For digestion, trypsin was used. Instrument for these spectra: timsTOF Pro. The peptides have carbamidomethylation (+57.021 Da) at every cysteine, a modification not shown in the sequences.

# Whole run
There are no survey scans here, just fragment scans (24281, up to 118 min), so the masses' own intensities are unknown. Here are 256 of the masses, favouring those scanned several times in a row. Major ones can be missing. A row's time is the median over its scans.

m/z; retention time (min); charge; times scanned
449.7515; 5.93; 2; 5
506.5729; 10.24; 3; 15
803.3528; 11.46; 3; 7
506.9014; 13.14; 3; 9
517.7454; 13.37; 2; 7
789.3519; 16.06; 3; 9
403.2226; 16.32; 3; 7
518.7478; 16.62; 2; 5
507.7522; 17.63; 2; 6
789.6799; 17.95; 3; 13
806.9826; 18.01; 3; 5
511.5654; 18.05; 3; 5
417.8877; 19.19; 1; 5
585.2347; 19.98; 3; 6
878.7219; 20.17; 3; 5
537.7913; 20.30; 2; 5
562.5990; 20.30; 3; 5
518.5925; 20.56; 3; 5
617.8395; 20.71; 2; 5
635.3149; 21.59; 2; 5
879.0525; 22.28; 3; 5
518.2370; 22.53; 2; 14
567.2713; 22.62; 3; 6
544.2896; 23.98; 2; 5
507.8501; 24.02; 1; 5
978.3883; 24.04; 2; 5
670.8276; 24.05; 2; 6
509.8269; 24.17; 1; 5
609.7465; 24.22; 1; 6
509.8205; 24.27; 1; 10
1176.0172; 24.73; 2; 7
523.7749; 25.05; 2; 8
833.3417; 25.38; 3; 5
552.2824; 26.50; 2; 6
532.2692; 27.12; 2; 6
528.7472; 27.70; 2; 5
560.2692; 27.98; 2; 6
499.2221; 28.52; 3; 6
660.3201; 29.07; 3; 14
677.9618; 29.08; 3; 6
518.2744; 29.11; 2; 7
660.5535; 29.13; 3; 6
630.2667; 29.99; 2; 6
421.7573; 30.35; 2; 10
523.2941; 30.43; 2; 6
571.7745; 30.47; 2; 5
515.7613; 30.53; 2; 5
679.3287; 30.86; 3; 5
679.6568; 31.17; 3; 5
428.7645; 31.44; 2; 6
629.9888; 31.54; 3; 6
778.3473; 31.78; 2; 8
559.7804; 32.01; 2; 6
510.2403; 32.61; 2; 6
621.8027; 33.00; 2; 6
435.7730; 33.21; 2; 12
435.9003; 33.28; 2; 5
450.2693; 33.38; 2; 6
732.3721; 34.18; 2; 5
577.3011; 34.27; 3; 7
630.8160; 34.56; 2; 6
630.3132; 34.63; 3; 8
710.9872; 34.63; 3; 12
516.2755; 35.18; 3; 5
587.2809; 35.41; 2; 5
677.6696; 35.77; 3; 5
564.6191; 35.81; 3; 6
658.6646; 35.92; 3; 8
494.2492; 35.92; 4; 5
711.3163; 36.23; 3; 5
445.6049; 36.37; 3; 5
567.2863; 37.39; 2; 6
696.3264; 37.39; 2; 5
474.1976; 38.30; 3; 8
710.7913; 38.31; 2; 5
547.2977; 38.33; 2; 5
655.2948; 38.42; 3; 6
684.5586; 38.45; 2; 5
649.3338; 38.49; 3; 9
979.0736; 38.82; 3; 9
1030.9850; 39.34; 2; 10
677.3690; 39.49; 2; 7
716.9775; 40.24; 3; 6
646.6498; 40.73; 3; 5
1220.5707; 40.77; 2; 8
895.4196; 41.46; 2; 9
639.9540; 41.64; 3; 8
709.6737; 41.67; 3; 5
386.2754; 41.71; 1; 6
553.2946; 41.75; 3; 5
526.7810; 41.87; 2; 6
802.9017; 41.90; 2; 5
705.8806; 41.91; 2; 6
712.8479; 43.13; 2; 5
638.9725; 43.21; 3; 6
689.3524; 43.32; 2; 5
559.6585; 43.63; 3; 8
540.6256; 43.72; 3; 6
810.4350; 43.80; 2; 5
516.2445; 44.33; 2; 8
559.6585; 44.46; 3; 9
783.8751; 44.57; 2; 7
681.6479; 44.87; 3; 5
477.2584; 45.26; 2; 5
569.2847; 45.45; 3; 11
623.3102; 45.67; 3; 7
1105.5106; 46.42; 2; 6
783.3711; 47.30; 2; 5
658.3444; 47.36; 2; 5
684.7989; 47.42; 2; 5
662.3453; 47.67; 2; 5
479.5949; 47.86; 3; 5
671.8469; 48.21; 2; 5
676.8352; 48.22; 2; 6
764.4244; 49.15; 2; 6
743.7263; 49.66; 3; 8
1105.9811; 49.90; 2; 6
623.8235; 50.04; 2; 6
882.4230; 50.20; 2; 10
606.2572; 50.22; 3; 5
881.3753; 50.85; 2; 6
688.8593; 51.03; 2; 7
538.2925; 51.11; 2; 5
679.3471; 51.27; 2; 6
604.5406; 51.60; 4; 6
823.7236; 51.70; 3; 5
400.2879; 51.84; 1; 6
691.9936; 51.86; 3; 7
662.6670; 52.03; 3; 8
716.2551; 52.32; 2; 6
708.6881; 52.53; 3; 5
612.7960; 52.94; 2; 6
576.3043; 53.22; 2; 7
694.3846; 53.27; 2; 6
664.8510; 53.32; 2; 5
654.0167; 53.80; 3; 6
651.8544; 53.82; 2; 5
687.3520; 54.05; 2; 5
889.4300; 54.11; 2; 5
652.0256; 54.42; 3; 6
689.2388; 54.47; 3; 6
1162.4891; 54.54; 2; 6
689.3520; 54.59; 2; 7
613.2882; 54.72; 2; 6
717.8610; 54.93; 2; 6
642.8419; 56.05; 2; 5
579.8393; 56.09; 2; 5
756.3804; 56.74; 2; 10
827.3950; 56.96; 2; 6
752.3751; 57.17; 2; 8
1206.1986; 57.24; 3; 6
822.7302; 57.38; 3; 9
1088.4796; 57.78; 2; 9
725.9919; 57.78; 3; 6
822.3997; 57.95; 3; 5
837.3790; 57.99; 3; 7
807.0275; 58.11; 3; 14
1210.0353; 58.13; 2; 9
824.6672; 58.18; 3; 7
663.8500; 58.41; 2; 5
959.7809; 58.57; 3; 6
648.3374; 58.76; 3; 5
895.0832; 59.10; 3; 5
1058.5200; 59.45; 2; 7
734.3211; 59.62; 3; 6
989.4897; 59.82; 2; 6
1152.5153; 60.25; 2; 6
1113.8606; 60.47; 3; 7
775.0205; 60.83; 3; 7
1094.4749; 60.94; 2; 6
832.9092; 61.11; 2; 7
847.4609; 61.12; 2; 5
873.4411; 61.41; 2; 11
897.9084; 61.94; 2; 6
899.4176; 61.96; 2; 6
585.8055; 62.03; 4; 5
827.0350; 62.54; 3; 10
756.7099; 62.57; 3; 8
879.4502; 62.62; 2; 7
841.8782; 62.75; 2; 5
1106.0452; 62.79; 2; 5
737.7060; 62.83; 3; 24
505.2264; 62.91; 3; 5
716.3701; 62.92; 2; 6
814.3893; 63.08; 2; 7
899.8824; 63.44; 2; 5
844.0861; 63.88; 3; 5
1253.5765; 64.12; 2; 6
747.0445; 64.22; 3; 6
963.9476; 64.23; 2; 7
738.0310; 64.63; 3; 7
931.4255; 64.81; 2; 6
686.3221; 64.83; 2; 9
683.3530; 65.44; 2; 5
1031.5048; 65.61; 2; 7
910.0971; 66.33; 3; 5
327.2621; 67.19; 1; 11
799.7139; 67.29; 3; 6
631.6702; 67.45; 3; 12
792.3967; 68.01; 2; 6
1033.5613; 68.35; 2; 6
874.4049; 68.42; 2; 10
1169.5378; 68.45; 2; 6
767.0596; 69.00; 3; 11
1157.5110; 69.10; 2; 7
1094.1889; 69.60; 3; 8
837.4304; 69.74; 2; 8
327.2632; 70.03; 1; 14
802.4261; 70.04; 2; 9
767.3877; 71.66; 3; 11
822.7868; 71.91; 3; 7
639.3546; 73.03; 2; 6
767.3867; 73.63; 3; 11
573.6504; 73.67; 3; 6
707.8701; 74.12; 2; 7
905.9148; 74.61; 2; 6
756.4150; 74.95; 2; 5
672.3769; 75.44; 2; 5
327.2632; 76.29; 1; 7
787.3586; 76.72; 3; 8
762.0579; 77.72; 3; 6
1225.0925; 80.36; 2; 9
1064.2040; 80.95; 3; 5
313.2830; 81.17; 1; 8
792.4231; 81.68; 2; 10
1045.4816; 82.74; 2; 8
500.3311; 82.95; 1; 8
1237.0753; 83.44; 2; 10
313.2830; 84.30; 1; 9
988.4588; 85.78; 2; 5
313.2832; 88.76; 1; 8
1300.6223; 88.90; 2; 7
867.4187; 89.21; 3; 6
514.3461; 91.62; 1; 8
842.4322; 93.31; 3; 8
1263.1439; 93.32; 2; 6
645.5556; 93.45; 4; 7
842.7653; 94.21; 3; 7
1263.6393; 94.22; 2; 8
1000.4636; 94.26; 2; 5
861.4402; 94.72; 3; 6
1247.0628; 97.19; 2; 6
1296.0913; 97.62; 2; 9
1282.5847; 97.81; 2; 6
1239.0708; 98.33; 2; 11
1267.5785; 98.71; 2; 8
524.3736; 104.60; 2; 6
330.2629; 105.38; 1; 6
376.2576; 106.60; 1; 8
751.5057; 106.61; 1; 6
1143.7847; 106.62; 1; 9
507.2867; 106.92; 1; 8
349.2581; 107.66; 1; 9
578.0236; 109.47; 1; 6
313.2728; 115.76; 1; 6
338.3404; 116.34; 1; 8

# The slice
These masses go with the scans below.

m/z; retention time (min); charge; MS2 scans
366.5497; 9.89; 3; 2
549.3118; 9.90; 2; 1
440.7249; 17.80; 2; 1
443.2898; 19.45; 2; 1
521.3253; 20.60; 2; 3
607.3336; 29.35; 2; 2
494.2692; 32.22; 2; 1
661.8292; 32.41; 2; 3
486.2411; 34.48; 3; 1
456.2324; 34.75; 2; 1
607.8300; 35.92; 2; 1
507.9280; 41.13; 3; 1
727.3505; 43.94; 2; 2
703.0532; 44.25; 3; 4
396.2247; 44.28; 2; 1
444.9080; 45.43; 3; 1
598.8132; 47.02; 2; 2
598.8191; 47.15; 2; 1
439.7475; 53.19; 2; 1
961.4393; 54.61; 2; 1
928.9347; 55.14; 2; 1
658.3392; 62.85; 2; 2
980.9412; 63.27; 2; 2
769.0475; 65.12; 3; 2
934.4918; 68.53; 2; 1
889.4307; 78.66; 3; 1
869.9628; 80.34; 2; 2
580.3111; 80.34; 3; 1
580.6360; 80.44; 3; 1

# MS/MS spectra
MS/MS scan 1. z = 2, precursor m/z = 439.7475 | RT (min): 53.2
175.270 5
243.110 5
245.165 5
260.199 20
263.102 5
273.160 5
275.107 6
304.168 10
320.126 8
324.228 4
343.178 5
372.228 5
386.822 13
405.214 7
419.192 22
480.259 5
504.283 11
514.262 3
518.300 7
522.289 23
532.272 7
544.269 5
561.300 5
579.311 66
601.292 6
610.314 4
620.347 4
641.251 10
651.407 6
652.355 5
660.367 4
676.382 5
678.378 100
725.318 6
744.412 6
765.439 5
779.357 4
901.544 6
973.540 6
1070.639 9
Matched peaks:
260.199 → y2 +IK
522.289 → y4 +FD
579.311 → y5 +G
678.378 → y6 +V
504.283 → b5
561.300 → y5-H2O
660.367 → y6-H2O
601.292 → b6-H2O
263.102 → int. FD
419.192 → int. VGFD
Ranking:
1. SLVGFDIK, probability 99%

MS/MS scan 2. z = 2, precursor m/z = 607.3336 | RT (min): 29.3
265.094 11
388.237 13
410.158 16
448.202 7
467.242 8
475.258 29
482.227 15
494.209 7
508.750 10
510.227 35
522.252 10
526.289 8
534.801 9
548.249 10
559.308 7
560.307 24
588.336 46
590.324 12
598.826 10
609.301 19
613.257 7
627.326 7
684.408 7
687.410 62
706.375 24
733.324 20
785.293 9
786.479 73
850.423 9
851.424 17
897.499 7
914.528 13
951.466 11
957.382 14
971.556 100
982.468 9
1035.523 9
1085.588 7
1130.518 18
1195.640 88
Matched peaks:
388.237 → y4
475.258 → y5 +S
588.336 → y6 +L
687.410 → y7 +V
786.479 → y8 +V
914.528 → y9 +Q
971.556 → y10 +G
1085.588 → y11 +N
897.499 → y9-NH3
534.801 → y11-NH3++
510.227 → b5-NH3
609.301 → b6-NH3
598.826 → p-NH3++
Ranking:
1. QNGQVVLSGVGR, probability 99%

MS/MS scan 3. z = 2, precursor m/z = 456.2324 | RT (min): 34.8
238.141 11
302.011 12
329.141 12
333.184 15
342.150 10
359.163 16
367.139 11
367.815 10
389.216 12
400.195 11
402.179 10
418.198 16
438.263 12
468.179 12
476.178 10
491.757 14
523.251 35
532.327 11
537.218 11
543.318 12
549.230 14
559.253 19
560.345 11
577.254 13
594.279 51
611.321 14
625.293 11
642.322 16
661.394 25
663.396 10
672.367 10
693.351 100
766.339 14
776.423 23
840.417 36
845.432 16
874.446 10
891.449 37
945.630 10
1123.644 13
Matched peaks:
523.251 → y4
594.279 → y5 +A
693.351 → y6 +V
840.417 → y7 +F
389.216 → b4
577.254 → y5-NH3
Ranking:
1. AFVAFDNK, probability 98%

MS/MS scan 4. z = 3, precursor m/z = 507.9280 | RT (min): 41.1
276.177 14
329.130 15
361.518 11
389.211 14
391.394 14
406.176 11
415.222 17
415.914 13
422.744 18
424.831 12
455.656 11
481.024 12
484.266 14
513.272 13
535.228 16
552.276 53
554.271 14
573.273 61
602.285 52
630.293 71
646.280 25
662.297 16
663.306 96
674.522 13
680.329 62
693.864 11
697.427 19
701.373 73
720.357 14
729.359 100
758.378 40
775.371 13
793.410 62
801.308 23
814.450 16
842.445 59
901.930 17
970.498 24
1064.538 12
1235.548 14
Matched peaks:
389.211 → y4
552.276 → y5 +Y
680.329 → y6 +Q
793.410 → y7 +L
1064.538 → y10 +N[Deamidated]GV
573.273 → b5
630.293 → b6 +G
729.359 → b7 +V
842.445 → b8 +L
970.498 → b9 +Q
663.306 → y6-NH3
276.177 → a2
814.450 → a8
Ranking:
1. RFGPN[Deamidated]GVLQYGQGK, probability 98%

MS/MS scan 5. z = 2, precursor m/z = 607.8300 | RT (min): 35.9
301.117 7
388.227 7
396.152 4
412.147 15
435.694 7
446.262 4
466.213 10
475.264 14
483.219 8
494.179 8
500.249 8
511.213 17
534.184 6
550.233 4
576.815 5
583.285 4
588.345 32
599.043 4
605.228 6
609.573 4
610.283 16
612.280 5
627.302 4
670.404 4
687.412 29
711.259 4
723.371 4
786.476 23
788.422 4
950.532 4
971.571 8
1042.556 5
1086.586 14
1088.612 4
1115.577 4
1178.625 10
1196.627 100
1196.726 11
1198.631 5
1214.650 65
Relative to scan 2, the neutral mass is about 0.99 Da heavier. Shared peaks include that scan's y4, y5, y6, y7, y8 and y10. Shifted by that mass: that scan's y11 to 1086.586.
Matched peaks:
388.227 → y4
475.264 → y5 +S
588.345 → y6 +L
687.412 → y7 +V
786.476 → y8 +V
971.571 → y10 +GQ
1086.586 → y11 +N[Deamidated]
301.117 → b3 +QN[Deamidated]G
627.302 → b6 +QVV
412.147 → b4-NH3
511.213 → b5-NH3
610.283 → b6-NH3
723.371 → b7-NH3
1214.650 → p
Ranking:
1. QN[Deamidated]GQVVLSGVGR, probability 99%

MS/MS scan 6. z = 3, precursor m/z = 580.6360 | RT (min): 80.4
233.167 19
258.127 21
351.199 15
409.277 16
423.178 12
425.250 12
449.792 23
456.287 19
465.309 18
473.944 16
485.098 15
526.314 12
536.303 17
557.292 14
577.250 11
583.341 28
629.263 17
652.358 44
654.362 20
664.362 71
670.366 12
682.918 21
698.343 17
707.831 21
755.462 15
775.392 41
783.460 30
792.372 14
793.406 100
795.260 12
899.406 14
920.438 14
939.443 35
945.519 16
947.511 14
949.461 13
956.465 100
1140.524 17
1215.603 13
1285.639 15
Matched peaks:
536.303 → y4
664.362 → y5 +Q
793.406 → y6 +E
956.465 → y7 +Y
1285.639 → y10 +ESI
583.341 → b5
670.366 → b6 +S
783.460 → b7 +I
775.392 → y6-H2O
939.443 → y7-NH3
698.343 → y11-H2O++
652.358 → b6-H2O
755.462 → a7
Ranking:
1. LLVQESIYEQFIEK as its M+1 isotope, probability 90%

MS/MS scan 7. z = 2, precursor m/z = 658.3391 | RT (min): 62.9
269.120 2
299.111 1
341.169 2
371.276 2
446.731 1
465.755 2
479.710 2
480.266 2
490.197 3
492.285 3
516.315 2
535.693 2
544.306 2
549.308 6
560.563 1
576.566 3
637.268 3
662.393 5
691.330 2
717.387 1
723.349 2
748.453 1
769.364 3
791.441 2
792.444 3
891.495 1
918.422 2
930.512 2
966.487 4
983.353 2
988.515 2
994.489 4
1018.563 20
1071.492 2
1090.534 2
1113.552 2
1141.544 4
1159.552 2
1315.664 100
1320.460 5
Matched peaks:
492.285 → y4
549.308 → y5 +G
662.393 → y6 +L
791.441 → y7 +E
1018.563 → y9 +AR
994.489 → b10
1141.544 → b11 +F
930.512 → y8-NH3
465.755 → y8-NH3++
637.268 → b6-NH3
966.487 → a10
1113.552 → a11
1315.664 → p
Ranking:
1. [Gln->pyro-Glu]-QADARELGGLFR, probability 99%

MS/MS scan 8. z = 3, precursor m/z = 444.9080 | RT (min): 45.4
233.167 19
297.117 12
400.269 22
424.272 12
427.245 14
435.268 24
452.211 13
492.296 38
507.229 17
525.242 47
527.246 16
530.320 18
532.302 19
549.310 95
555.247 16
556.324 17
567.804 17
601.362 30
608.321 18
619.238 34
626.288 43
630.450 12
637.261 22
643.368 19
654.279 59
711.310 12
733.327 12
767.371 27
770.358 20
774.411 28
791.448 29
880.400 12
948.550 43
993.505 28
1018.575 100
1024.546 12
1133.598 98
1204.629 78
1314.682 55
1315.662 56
Against scan 7, the neutral mass is about 17.04 Da heavier. The peaks in common include scan 7's y4, y5, y7 and y9.
Matched peaks:
435.268 → y3 +LFR
492.296 → y4 +G
549.310 → y5 +G
791.448 → y7 +EL
1018.575 → y9 +AR
1133.598 → y10 +D
1204.629 → y11 +A
774.411 → y7-NH3
297.117 → b3-H2O
525.242 → b5-NH3
654.279 → b6-NH3
767.371 → b7-NH3
993.505 → b10-H2O
Ranking:
1. QADARELGGLFR, probability 99%

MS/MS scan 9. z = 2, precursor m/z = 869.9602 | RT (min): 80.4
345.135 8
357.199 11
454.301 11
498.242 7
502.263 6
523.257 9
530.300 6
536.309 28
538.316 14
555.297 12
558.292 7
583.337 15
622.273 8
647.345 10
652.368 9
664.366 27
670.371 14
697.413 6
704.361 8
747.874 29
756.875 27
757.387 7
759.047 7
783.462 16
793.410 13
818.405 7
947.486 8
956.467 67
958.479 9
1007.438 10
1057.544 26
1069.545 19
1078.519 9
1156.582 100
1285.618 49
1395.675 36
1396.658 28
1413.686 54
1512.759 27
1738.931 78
Matched peaks:
536.309 → y4
664.366 → y5 +Q
793.410 → y6 +E
956.467 → y7 +Y
1069.545 → y8 +I
1156.582 → y9 +S
1285.618 → y10 +E
1413.686 → y11 +Q
1512.759 → y12 +V
756.875 → y12++
454.301 → b4
583.337 → b5 +E
670.371 → b6 +S
783.462 → b7 +I
647.345 → y5-NH3
1395.675 → y11-H2O
1396.658 → y11-NH3
747.874 → y12-H2O++
652.368 → b6-H2O
1057.544 → b9-H2O
Ranking:
1. LLVQESIYEQFIEK, probability 99%

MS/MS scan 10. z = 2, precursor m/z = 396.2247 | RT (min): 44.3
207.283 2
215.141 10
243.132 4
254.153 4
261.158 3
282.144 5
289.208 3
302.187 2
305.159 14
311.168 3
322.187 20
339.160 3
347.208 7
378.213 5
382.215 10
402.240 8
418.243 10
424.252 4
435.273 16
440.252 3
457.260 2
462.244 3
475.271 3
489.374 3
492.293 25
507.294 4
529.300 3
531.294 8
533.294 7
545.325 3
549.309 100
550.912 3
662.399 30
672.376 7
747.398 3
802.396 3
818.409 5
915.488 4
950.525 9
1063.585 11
Against scan 8, this peptide measures about 541.27 Da lighter. Recurring here: that scan's y3, y4 and y5.
Matched peaks:
322.187 → y2 +FR
435.273 → y3 +L
492.293 → y4 +G
549.309 → y5 +G
662.399 → y6 +L
243.132 → b2 +EL
305.159 → y2-NH3
418.243 → y3-NH3
475.271 → y4-NH3
282.144 → b3-H2O
339.160 → b4-H2O
215.141 → a2
261.158 → int. LF
Ranking:
1. ELGGLFR, probability 99%

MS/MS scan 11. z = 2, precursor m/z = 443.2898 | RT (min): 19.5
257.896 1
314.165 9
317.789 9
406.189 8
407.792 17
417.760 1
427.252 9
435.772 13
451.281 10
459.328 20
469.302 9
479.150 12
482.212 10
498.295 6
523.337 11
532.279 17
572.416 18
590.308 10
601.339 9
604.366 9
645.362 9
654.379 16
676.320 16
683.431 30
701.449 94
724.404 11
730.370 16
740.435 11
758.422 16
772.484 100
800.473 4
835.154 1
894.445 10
Matched peaks:
459.328 → y4
572.416 → y5 +L
701.449 → y6 +E
772.484 → y7 +A
314.165 → b3 +LAE
427.252 → b4 +L
683.431 → y6-H2O
Ranking:
1. LAELLAKK, probability 99%

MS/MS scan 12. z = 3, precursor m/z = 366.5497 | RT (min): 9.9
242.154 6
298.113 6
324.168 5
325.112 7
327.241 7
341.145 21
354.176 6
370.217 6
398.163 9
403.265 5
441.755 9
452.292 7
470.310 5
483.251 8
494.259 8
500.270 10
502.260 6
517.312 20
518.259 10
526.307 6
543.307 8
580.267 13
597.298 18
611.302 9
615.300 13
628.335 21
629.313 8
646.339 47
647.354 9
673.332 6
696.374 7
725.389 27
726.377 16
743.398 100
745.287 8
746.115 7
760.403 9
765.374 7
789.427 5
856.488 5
Matched peaks:
403.265 → y4
517.312 → y5 +N
646.339 → y6 +E
743.398 → y7 +P
856.488 → y8 +L
242.154 → b3 +VAA
452.292 → b5 +LP
628.335 → y6-H2O
629.313 → y6-NH3
725.389 → y7-H2O
726.377 → y7-NH3
341.145 → int. PEN
597.298 → int. PENAGK
Ranking:
1. VAALPENAGKK, probability 99%

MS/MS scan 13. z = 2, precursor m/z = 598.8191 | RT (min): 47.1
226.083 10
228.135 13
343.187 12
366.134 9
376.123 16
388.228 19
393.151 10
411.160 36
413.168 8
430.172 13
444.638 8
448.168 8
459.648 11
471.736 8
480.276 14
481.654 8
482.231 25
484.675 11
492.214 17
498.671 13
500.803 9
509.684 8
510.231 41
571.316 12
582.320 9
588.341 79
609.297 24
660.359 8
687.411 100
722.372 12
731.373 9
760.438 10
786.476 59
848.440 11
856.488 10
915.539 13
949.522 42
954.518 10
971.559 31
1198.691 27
Against scan 2, this peptide measures about 17.03 Da lighter. Shared peaks include that scan's y4, y6, y7, y8 and y10.
Matched peaks:
388.228 → y4
588.341 → y6 +LS
687.411 → y7 +V
786.476 → y8 +V
971.559 → y10 +GQ
226.083 → b2 +[Gln->pyro-Glu]-QN
411.160 → b4 +GQ
510.231 → b5 +V
609.297 → b6 +V
722.372 → b7 +L
571.316 → y6-NH3
954.518 → y10-NH3
393.151 → b4-H2O
492.214 → b5-H2O
482.231 → a5
228.135 → int. QV
Ranking:
1. [Gln->pyro-Glu]-QNGQVVLSGVGR, probability 99%

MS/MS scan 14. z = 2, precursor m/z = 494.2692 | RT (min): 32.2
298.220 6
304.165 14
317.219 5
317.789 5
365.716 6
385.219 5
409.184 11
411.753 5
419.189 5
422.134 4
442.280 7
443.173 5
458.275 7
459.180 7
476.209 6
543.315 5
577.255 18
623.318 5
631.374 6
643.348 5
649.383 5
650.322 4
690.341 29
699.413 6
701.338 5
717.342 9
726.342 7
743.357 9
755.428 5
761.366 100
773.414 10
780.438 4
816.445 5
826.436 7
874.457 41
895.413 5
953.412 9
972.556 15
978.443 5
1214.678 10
Matched peaks:
304.165 → y2 +ER
419.189 → y3 +D
476.209 → y4 +G
577.255 → y5 +T
690.341 → y6 +I
761.366 → y7 +A
874.457 → y8 +L
459.180 → y4-NH3
743.357 → y7-H2O
Ranking:
1. ILAITGDER, probability 99%

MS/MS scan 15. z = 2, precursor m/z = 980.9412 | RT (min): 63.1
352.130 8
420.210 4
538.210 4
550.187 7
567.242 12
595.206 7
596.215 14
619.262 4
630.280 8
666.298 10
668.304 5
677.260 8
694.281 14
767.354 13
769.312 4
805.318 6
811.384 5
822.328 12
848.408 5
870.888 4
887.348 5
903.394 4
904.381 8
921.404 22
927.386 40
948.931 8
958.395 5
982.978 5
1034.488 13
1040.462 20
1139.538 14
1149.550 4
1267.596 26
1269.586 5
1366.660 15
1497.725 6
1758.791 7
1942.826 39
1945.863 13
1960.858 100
Matched peaks:
420.210 → y4
567.242 → y5 +M[Oxidation]
666.298 → y6 +V
767.354 → y7 +T
927.386 → y8 +C
1040.462 → y9 +I
1139.538 → y10 +V
1267.596 → y11 +Q
1366.660 → y12 +V
352.130 → b3 +GFM[Oxidation]
595.206 → b5 +NE
694.281 → b6 +V
822.328 → b7 +Q
921.404 → b8 +V
1034.488 → b9 +I
630.280 → b6-CH4SO
677.260 → b6-NH3
805.318 → b7-NH3
903.394 → b8-H2O
904.381 → b8-NH3
1960.858 → p
Ranking:
1. GFM[Oxidation]NEVQVICTVM[Oxidation]SADK, probability 99%

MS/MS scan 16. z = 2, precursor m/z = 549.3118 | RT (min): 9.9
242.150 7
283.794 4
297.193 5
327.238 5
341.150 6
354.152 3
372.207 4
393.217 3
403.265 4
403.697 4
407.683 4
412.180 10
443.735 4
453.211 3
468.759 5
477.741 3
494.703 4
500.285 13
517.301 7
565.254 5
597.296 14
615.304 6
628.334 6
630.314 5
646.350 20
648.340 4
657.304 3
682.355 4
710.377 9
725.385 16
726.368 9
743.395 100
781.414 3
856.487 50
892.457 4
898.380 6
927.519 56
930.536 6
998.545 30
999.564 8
The same neutral mass as scan 12, at another charge and at about the same time. Recurring here: scan 12's b3, y4, y5, y6, y7 and y8.
Matched peaks:
403.265 → y4
517.301 → y5 +N
646.350 → y6 +E
743.395 → y7 +P
372.207 → y7++
856.487 → y8 +L
927.519 → y9 +A
998.545 → y10 +A
242.150 → b3 +VAA
500.285 → y5-NH3
628.334 → y6-H2O
725.385 → y7-H2O
726.368 → y7-NH3
412.180 → int. PENA
597.296 → int. PENAGK
Ranking:
1. VAALPENAGKK, probability 99%

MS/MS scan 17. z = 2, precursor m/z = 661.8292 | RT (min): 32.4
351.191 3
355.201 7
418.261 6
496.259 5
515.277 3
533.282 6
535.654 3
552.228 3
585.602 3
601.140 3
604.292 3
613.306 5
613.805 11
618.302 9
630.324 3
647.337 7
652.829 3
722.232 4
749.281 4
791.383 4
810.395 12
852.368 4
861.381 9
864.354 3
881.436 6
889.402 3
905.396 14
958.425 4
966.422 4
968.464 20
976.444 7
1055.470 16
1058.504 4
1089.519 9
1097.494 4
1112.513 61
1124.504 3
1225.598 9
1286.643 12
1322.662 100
Matched peaks:
418.261 → y4
647.337 → y6 +ND
810.395 → y7 +Y
881.436 → y8 +A
968.464 → y9 +S
1112.513 → y11 +GS
1225.598 → y12 +I
613.306 → y12++
355.201 → b4
905.396 → b9
976.444 → b10 +A
1089.519 → b11 +L
515.277 → y5-H2O
604.292 → y12-H2O++
958.425 → b10-H2O
652.829 → p-H2O++
1322.662 → p
Ranking:
1. PIGSSAYNDALSK, probability 99%

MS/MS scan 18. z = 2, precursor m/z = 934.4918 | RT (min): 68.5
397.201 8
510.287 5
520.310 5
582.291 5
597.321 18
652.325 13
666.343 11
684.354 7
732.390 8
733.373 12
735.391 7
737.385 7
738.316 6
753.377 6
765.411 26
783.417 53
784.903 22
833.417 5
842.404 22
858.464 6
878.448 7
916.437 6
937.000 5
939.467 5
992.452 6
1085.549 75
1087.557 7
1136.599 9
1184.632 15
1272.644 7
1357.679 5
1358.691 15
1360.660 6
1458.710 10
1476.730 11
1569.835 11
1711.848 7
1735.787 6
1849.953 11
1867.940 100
Matched peaks:
520.310 → y4
732.390 → y6 +PD
1085.549 → y9 +PQQ
1184.632 → y10 +V
1358.691 → y12 +SS
784.903 → y14++ +PL
397.201 → b4
510.287 → b5 +L
597.321 → b6 +S
684.354 → b7 +S
783.417 → b8 +V
1136.599 → b11 +PQQ
833.417 → y15-H2O++
666.343 → b7-H2O
765.411 → b8-H2O
Ranking:
1. LADPLSSVPQQPDYIPK, probability 90%

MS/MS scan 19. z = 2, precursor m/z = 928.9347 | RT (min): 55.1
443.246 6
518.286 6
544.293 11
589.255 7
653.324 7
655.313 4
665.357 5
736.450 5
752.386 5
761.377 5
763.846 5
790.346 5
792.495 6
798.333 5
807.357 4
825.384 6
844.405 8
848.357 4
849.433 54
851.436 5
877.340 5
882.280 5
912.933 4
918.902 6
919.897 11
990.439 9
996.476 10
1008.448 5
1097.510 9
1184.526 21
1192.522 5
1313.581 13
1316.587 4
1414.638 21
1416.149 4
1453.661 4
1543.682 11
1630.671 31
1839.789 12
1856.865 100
Matched peaks:
518.286 → y4
665.357 → y5 +F
752.386 → y6 +S
849.433 → y7 +P
996.476 → y8 +M[Oxidation]
1097.510 → y9 +T
1313.581 → y11 +ES
1414.638 → y12 +T
1543.682 → y13 +E
443.246 → b4
544.293 → b5 +T
1008.448 → b9
1192.522 → b11 +PS
763.846 → y13-NH3++
807.357 → y14-NH3++
990.439 → b9-H2O
Ranking:
1. LISETESTM[Oxidation]PSFEELK, probability 99%

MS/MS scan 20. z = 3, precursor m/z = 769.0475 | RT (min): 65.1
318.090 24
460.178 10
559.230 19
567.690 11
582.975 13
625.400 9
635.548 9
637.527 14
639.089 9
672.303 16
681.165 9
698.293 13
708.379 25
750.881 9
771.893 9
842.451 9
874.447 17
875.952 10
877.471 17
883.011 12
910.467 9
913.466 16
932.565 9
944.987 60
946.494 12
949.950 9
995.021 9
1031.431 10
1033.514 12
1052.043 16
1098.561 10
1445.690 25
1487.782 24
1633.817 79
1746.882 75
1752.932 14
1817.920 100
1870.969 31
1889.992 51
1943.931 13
Matched peaks:
708.379 → y13++
1633.817 → y15 +M[Oxidation]A
1746.882 → y16 +I
1817.920 → y17 +A
944.987 → y18++ +A
1052.043 → y20++ +DV
318.090 → b3 +SDD
559.230 → b6 +VAA
672.303 → b7 +I
1870.969 → y18-H2O
Ranking:
1. SDDVAAIM[Oxidation]AGDLESAREALVQK, probability 90%

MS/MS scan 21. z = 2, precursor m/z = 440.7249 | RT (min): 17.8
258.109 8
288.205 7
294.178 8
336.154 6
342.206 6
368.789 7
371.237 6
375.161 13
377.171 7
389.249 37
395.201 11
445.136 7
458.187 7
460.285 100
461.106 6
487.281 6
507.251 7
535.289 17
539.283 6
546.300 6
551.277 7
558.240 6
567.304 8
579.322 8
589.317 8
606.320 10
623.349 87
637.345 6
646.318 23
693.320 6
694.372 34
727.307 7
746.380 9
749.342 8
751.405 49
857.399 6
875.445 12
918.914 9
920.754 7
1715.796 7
Matched peaks:
288.205 → y2 +LR
389.249 → y3 +T
460.285 → y4 +A
623.349 → y5 +Y
751.405 → y7 +GA
258.109 → b3 +EGA
371.237 → y3-H2O
606.320 → y5-NH3
336.154 → int. YAT
Ranking:
1. EGAYATLR, probability 99%

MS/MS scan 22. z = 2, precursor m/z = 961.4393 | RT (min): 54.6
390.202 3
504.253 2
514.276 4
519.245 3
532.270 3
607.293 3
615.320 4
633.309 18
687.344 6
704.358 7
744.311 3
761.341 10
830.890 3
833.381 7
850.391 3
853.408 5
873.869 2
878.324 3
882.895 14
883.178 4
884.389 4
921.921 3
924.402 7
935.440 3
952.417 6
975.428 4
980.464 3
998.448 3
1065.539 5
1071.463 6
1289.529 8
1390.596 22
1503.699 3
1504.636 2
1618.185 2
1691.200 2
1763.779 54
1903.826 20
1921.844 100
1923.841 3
Matched peaks:
519.245 → y4
761.341 → y6 +QN
924.402 → y7 +Y
1071.463 → y8 +F
1289.529 → y10 +AM[Oxidation]
1390.596 → y11 +T
1503.699 → y12 +L
1763.779 → y14 +PY
532.270 → b5
704.358 → b7 +TA
998.448 → b9 +M[Oxidation]F
744.311 → y6-NH3
514.276 → b5-H2O
615.320 → b6-H2O
833.381 → b8-H2O
980.464 → b9-H2O
952.417 → p-H2O++
1921.844 → p
Ranking:
1. GTPYLTAM[Oxidation]FYQNDEQK, probability 99%

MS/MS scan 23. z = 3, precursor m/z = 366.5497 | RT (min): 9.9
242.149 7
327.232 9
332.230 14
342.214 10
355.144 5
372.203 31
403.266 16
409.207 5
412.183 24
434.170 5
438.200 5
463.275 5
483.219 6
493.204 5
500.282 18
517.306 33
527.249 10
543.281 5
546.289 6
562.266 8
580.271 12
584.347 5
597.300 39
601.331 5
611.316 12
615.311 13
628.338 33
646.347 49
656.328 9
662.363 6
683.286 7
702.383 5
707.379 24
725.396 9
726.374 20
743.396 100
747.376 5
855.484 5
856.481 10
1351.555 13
The same precursor as scan 12 and at about the same time. Recurring here: scan 12's b3, y4, y5, y6, y7 and y8.
Matched peaks:
332.230 → y3 +GKK
403.266 → y4 +A
517.306 → y5 +N
646.347 → y6 +E
743.396 → y7 +P
372.203 → y7++
856.481 → y8 +L
242.149 → b3 +VAA
500.282 → y5-NH3
628.338 → y6-H2O
725.396 → y7-H2O
726.374 → y7-NH3
412.183 → int. PENA
Ranking:
1. VAALPENAGKK, probability 99%

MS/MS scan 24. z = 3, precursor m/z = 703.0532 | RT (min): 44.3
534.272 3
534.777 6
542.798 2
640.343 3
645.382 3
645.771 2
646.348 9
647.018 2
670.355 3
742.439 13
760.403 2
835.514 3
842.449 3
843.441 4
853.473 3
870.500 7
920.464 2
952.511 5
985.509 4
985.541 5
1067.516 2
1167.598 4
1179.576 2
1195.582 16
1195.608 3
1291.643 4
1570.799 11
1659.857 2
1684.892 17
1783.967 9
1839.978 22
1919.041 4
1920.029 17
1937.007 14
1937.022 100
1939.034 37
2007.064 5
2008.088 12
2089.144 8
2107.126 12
Matched peaks:
645.382 → y6
742.439 → y7 +P
870.500 → y8 +Q
985.541 → y9 +D
542.798 → y10++ +V
1570.799 → y14
842.449 → y15++ +I
1839.978 → y17 +GV
1937.022 → y18 +P
646.348 → y18+++
2008.088 → y19 +A
853.473 → y8-NH3
1919.041 → y18-H2O
1920.029 → y18-NH3
2107.126 → p
Ranking:
1. VAPGVIDRQSVDQPVQTGLK, probability 99%

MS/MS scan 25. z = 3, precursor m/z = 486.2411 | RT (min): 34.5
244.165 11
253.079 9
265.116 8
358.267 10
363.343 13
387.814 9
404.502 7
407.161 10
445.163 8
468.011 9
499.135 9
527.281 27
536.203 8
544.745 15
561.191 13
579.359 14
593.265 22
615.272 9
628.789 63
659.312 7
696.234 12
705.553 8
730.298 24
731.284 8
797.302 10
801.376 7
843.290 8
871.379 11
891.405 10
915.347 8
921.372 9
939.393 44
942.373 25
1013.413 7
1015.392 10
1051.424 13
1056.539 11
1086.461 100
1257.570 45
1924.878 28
Matched peaks:
244.165 → y2 +PK
527.281 → y5 +PDA
939.393 → y8 +CHD
1086.461 → y9 +F
593.265 → y10++ +V
628.789 → y11++ +A
445.163 → int. FCH
Ranking:
1. SIAVFCHDPDAPK, probability 90%

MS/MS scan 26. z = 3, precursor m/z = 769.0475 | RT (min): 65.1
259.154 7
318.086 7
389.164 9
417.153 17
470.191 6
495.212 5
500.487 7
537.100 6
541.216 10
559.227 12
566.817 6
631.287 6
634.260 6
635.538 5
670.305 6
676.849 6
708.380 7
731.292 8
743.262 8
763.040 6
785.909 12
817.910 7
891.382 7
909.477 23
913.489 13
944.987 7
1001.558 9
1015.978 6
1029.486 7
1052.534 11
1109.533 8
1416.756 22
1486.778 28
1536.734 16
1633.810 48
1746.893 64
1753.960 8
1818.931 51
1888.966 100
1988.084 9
Same precursor as scan 20 and at about the same time. The peaks in common include scan 20's b3, b6, y13++, y15, y16 and y18++.
Matched peaks:
1001.558 → y9
708.380 → y13++
1486.778 → y14 +A
1633.810 → y15 +M[Oxidation]
1746.893 → y16 +I
909.477 → y17++ +A
1888.966 → y18 +A
944.987 → y18++
1988.084 → y19 +V
1109.533 → y21++ +DD
318.086 → b3 +SDD
417.153 → b4 +V
559.227 → b6 +AA
1015.978 → b20++
470.191 → b5-H2O
541.216 → b6-H2O
389.164 → a4
763.040 → p-H2O+++
Ranking:
1. SDDVAAIM[Oxidation]AGDLESAREALVQK, probability 90%

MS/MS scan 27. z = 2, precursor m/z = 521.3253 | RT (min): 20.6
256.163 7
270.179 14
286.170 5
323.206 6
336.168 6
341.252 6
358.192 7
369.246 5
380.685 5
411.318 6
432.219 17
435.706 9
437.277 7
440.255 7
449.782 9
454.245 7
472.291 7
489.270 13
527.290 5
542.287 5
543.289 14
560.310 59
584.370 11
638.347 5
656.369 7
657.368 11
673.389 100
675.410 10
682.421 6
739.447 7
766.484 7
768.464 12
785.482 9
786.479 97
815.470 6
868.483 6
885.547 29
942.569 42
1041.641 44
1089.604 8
Matched peaks:
489.270 → y4
560.310 → y5 +A
673.389 → y6 +I
786.479 → y7 +L
885.547 → y8 +V
942.569 → y9 +G
256.163 → b3 +VGV
369.246 → b4 +L
682.421 → b7 +IAE
543.289 → y5-NH3
656.369 → y6-NH3
768.464 → y7-H2O
341.252 → a4
270.179 → int. GVL
Ranking:
1. VGVLIAERGK, probability 99%

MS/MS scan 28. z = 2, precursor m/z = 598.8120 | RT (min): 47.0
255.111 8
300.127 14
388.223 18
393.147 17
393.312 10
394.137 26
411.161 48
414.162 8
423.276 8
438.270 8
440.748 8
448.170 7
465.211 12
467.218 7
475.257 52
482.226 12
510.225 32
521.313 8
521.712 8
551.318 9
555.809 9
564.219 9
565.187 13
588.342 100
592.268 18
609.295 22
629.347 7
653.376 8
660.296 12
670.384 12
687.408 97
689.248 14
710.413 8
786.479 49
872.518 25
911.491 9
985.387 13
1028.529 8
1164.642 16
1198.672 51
Same precursor as scan 13 and at about the same time. The peaks in common include scan 13's b4, b5, b6, y4, y6, y7 and y8.
Matched peaks:
388.223 → y4
475.257 → y5 +S
588.342 → y6 +L
687.408 → y7 +V
786.479 → y8 +V
411.161 → b4
510.225 → b5 +V
609.295 → b6 +V
670.384 → y7-NH3
393.147 → b4-H2O
394.137 → b4-NH3
592.268 → b6-NH3
255.111 → a3
300.127 → int. NGQ
Ranking:
1. [Gln->pyro-Glu]-QNGQVVLSGVGR, probability 90%

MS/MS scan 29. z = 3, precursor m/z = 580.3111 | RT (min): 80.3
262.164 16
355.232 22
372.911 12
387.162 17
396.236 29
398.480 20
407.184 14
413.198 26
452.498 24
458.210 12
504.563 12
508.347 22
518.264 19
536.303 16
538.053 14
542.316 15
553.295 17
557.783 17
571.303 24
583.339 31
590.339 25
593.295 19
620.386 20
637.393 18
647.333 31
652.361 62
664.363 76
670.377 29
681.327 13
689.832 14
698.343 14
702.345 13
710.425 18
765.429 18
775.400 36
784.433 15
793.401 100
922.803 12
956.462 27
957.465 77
Same neutral mass as scan 9, at another charge and at about the same time. Shared peaks include scan 9's b5, b6, y4, y5, y6 and y7.
Matched peaks:
536.303 → y4
664.363 → y5 +Q
793.401 → y6 +E
956.462 → y7 +Y
583.339 → b5
670.377 → b6 +S
647.333 → y5-NH3
698.343 → y11-H2O++
652.361 → b6-H2O
Ranking:
1. LLVQESIYEQFIEK, probability 90%

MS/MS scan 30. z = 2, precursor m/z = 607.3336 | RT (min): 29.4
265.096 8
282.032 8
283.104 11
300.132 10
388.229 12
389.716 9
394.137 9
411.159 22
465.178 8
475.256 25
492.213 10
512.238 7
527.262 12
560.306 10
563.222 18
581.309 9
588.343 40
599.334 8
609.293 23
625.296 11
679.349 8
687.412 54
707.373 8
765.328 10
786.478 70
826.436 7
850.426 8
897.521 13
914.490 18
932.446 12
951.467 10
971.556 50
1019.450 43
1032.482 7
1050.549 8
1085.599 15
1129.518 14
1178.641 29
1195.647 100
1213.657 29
The same precursor as scan 2 and at about the same time. Shared peaks include scan 2's y4, y5, y6, y7, y8, y10 and y11.
Matched peaks:
388.229 → y4
475.256 → y5 +S
588.343 → y6 +L
687.412 → y7 +V
786.478 → y8 +V
971.556 → y10 +GQ
1085.599 → y11 +N
300.132 → b3 +QNG
826.436 → b8
283.104 → b3-NH3
411.159 → b4-NH3
609.293 → b6-NH3
1213.657 → p
Ranking:
1. QNGQVVLSGVGR, probability 99%

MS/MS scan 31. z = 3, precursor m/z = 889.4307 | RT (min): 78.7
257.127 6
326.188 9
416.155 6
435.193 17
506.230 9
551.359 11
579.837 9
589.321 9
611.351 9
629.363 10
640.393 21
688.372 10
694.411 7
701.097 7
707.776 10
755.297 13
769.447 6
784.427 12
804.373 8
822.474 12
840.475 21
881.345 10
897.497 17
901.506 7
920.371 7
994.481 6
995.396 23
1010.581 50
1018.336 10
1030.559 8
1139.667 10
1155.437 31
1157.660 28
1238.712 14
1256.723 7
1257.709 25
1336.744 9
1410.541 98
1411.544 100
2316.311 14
Matched peaks:
435.193 → y3 +QCK
506.230 → y4 +A
881.345 → y8
995.396 → y10 +GG
1155.437 → y11 +C
1410.541 → y14 +PSA
755.297 → y15++ +V
640.393 → b6
769.447 → b7 +E
840.475 → b8 +A
897.497 → b9 +G
1010.581 → b10 +I
1157.660 → b11 +F
1256.723 → b12 +V
920.371 → y9-H2O
551.359 → b5-H2O
822.474 → b8-H2O
1139.667 → b11-H2O
1238.712 → b12-H2O
1336.744 → b13-NH3
416.155 → int. PSAC
1411.544 → y14 isotope
Ranking:
1. LLQTLAEAGIFVPSACGGGGTCAQCK, probability 90%

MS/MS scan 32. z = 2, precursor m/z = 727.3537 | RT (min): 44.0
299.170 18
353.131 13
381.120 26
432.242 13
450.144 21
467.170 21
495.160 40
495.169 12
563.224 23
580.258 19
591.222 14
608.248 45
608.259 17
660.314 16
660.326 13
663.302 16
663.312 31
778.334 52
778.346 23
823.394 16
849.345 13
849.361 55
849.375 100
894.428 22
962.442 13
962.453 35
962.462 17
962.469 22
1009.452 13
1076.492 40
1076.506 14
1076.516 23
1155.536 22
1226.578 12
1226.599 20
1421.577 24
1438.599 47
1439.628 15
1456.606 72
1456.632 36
Matched peaks:
660.326 → y6
823.394 → y7 +Y
894.428 → y8 +A
1155.536 → y10 +FN
1226.578 → y11 +A
299.170 → b3 +NLA
962.442 → b9-H2O
Ranking:
1. NLAFNAYADNNVK, probability 90%

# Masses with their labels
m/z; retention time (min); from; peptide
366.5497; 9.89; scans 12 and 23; VAALPENAGKK
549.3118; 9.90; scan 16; VAALPENAGKK
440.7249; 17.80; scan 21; EGAYATLR
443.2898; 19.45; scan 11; LAELLAKK
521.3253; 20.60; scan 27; VGVLIAERGK
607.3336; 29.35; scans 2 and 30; QNGQVVLSGVGR
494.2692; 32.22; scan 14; ILAITGDER
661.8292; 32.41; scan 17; PIGSSAYNDALSK
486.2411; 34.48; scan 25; SIAVFCHDPDAPK
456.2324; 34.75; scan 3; AFVAFDNK
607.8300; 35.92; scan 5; QN[Deamidated]GQVVLSGVGR
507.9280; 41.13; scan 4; RFGPN[Deamidated]GVLQYGQGK
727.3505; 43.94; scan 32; NLAFNAYADNNVK
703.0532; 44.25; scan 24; VAPGVIDRQSVDQPVQTGLK
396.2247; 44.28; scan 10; ELGGLFR
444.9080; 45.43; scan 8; QADARELGGLFR
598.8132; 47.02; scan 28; [Gln->pyro-Glu]-QNGQVVLSGVGR
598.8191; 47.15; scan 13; [Gln->pyro-Glu]-QNGQVVLSGVGR
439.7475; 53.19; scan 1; SLVGFDIK
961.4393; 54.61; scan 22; GTPYLTAM[Oxidation]FYQNDEQK
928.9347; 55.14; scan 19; LISETESTM[Oxidation]PSFEELK
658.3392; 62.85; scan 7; [Gln->pyro-Glu]-QADARELGGLFR
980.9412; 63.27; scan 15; GFM[Oxidation]NEVQVICTVM[Oxidation]SADK
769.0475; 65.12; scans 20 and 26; SDDVAAIM[Oxidation]AGDLESAREALVQK
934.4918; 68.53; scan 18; LADPLSSVPQQPDYIPK
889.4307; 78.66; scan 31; LLQTLAEAGIFVPSACGGGGTCAQCK
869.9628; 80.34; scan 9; LLVQESIYEQFIEK
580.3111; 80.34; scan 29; LLVQESIYEQFIEK
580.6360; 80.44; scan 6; LLVQESIYEQFIEK as its M+1 isotope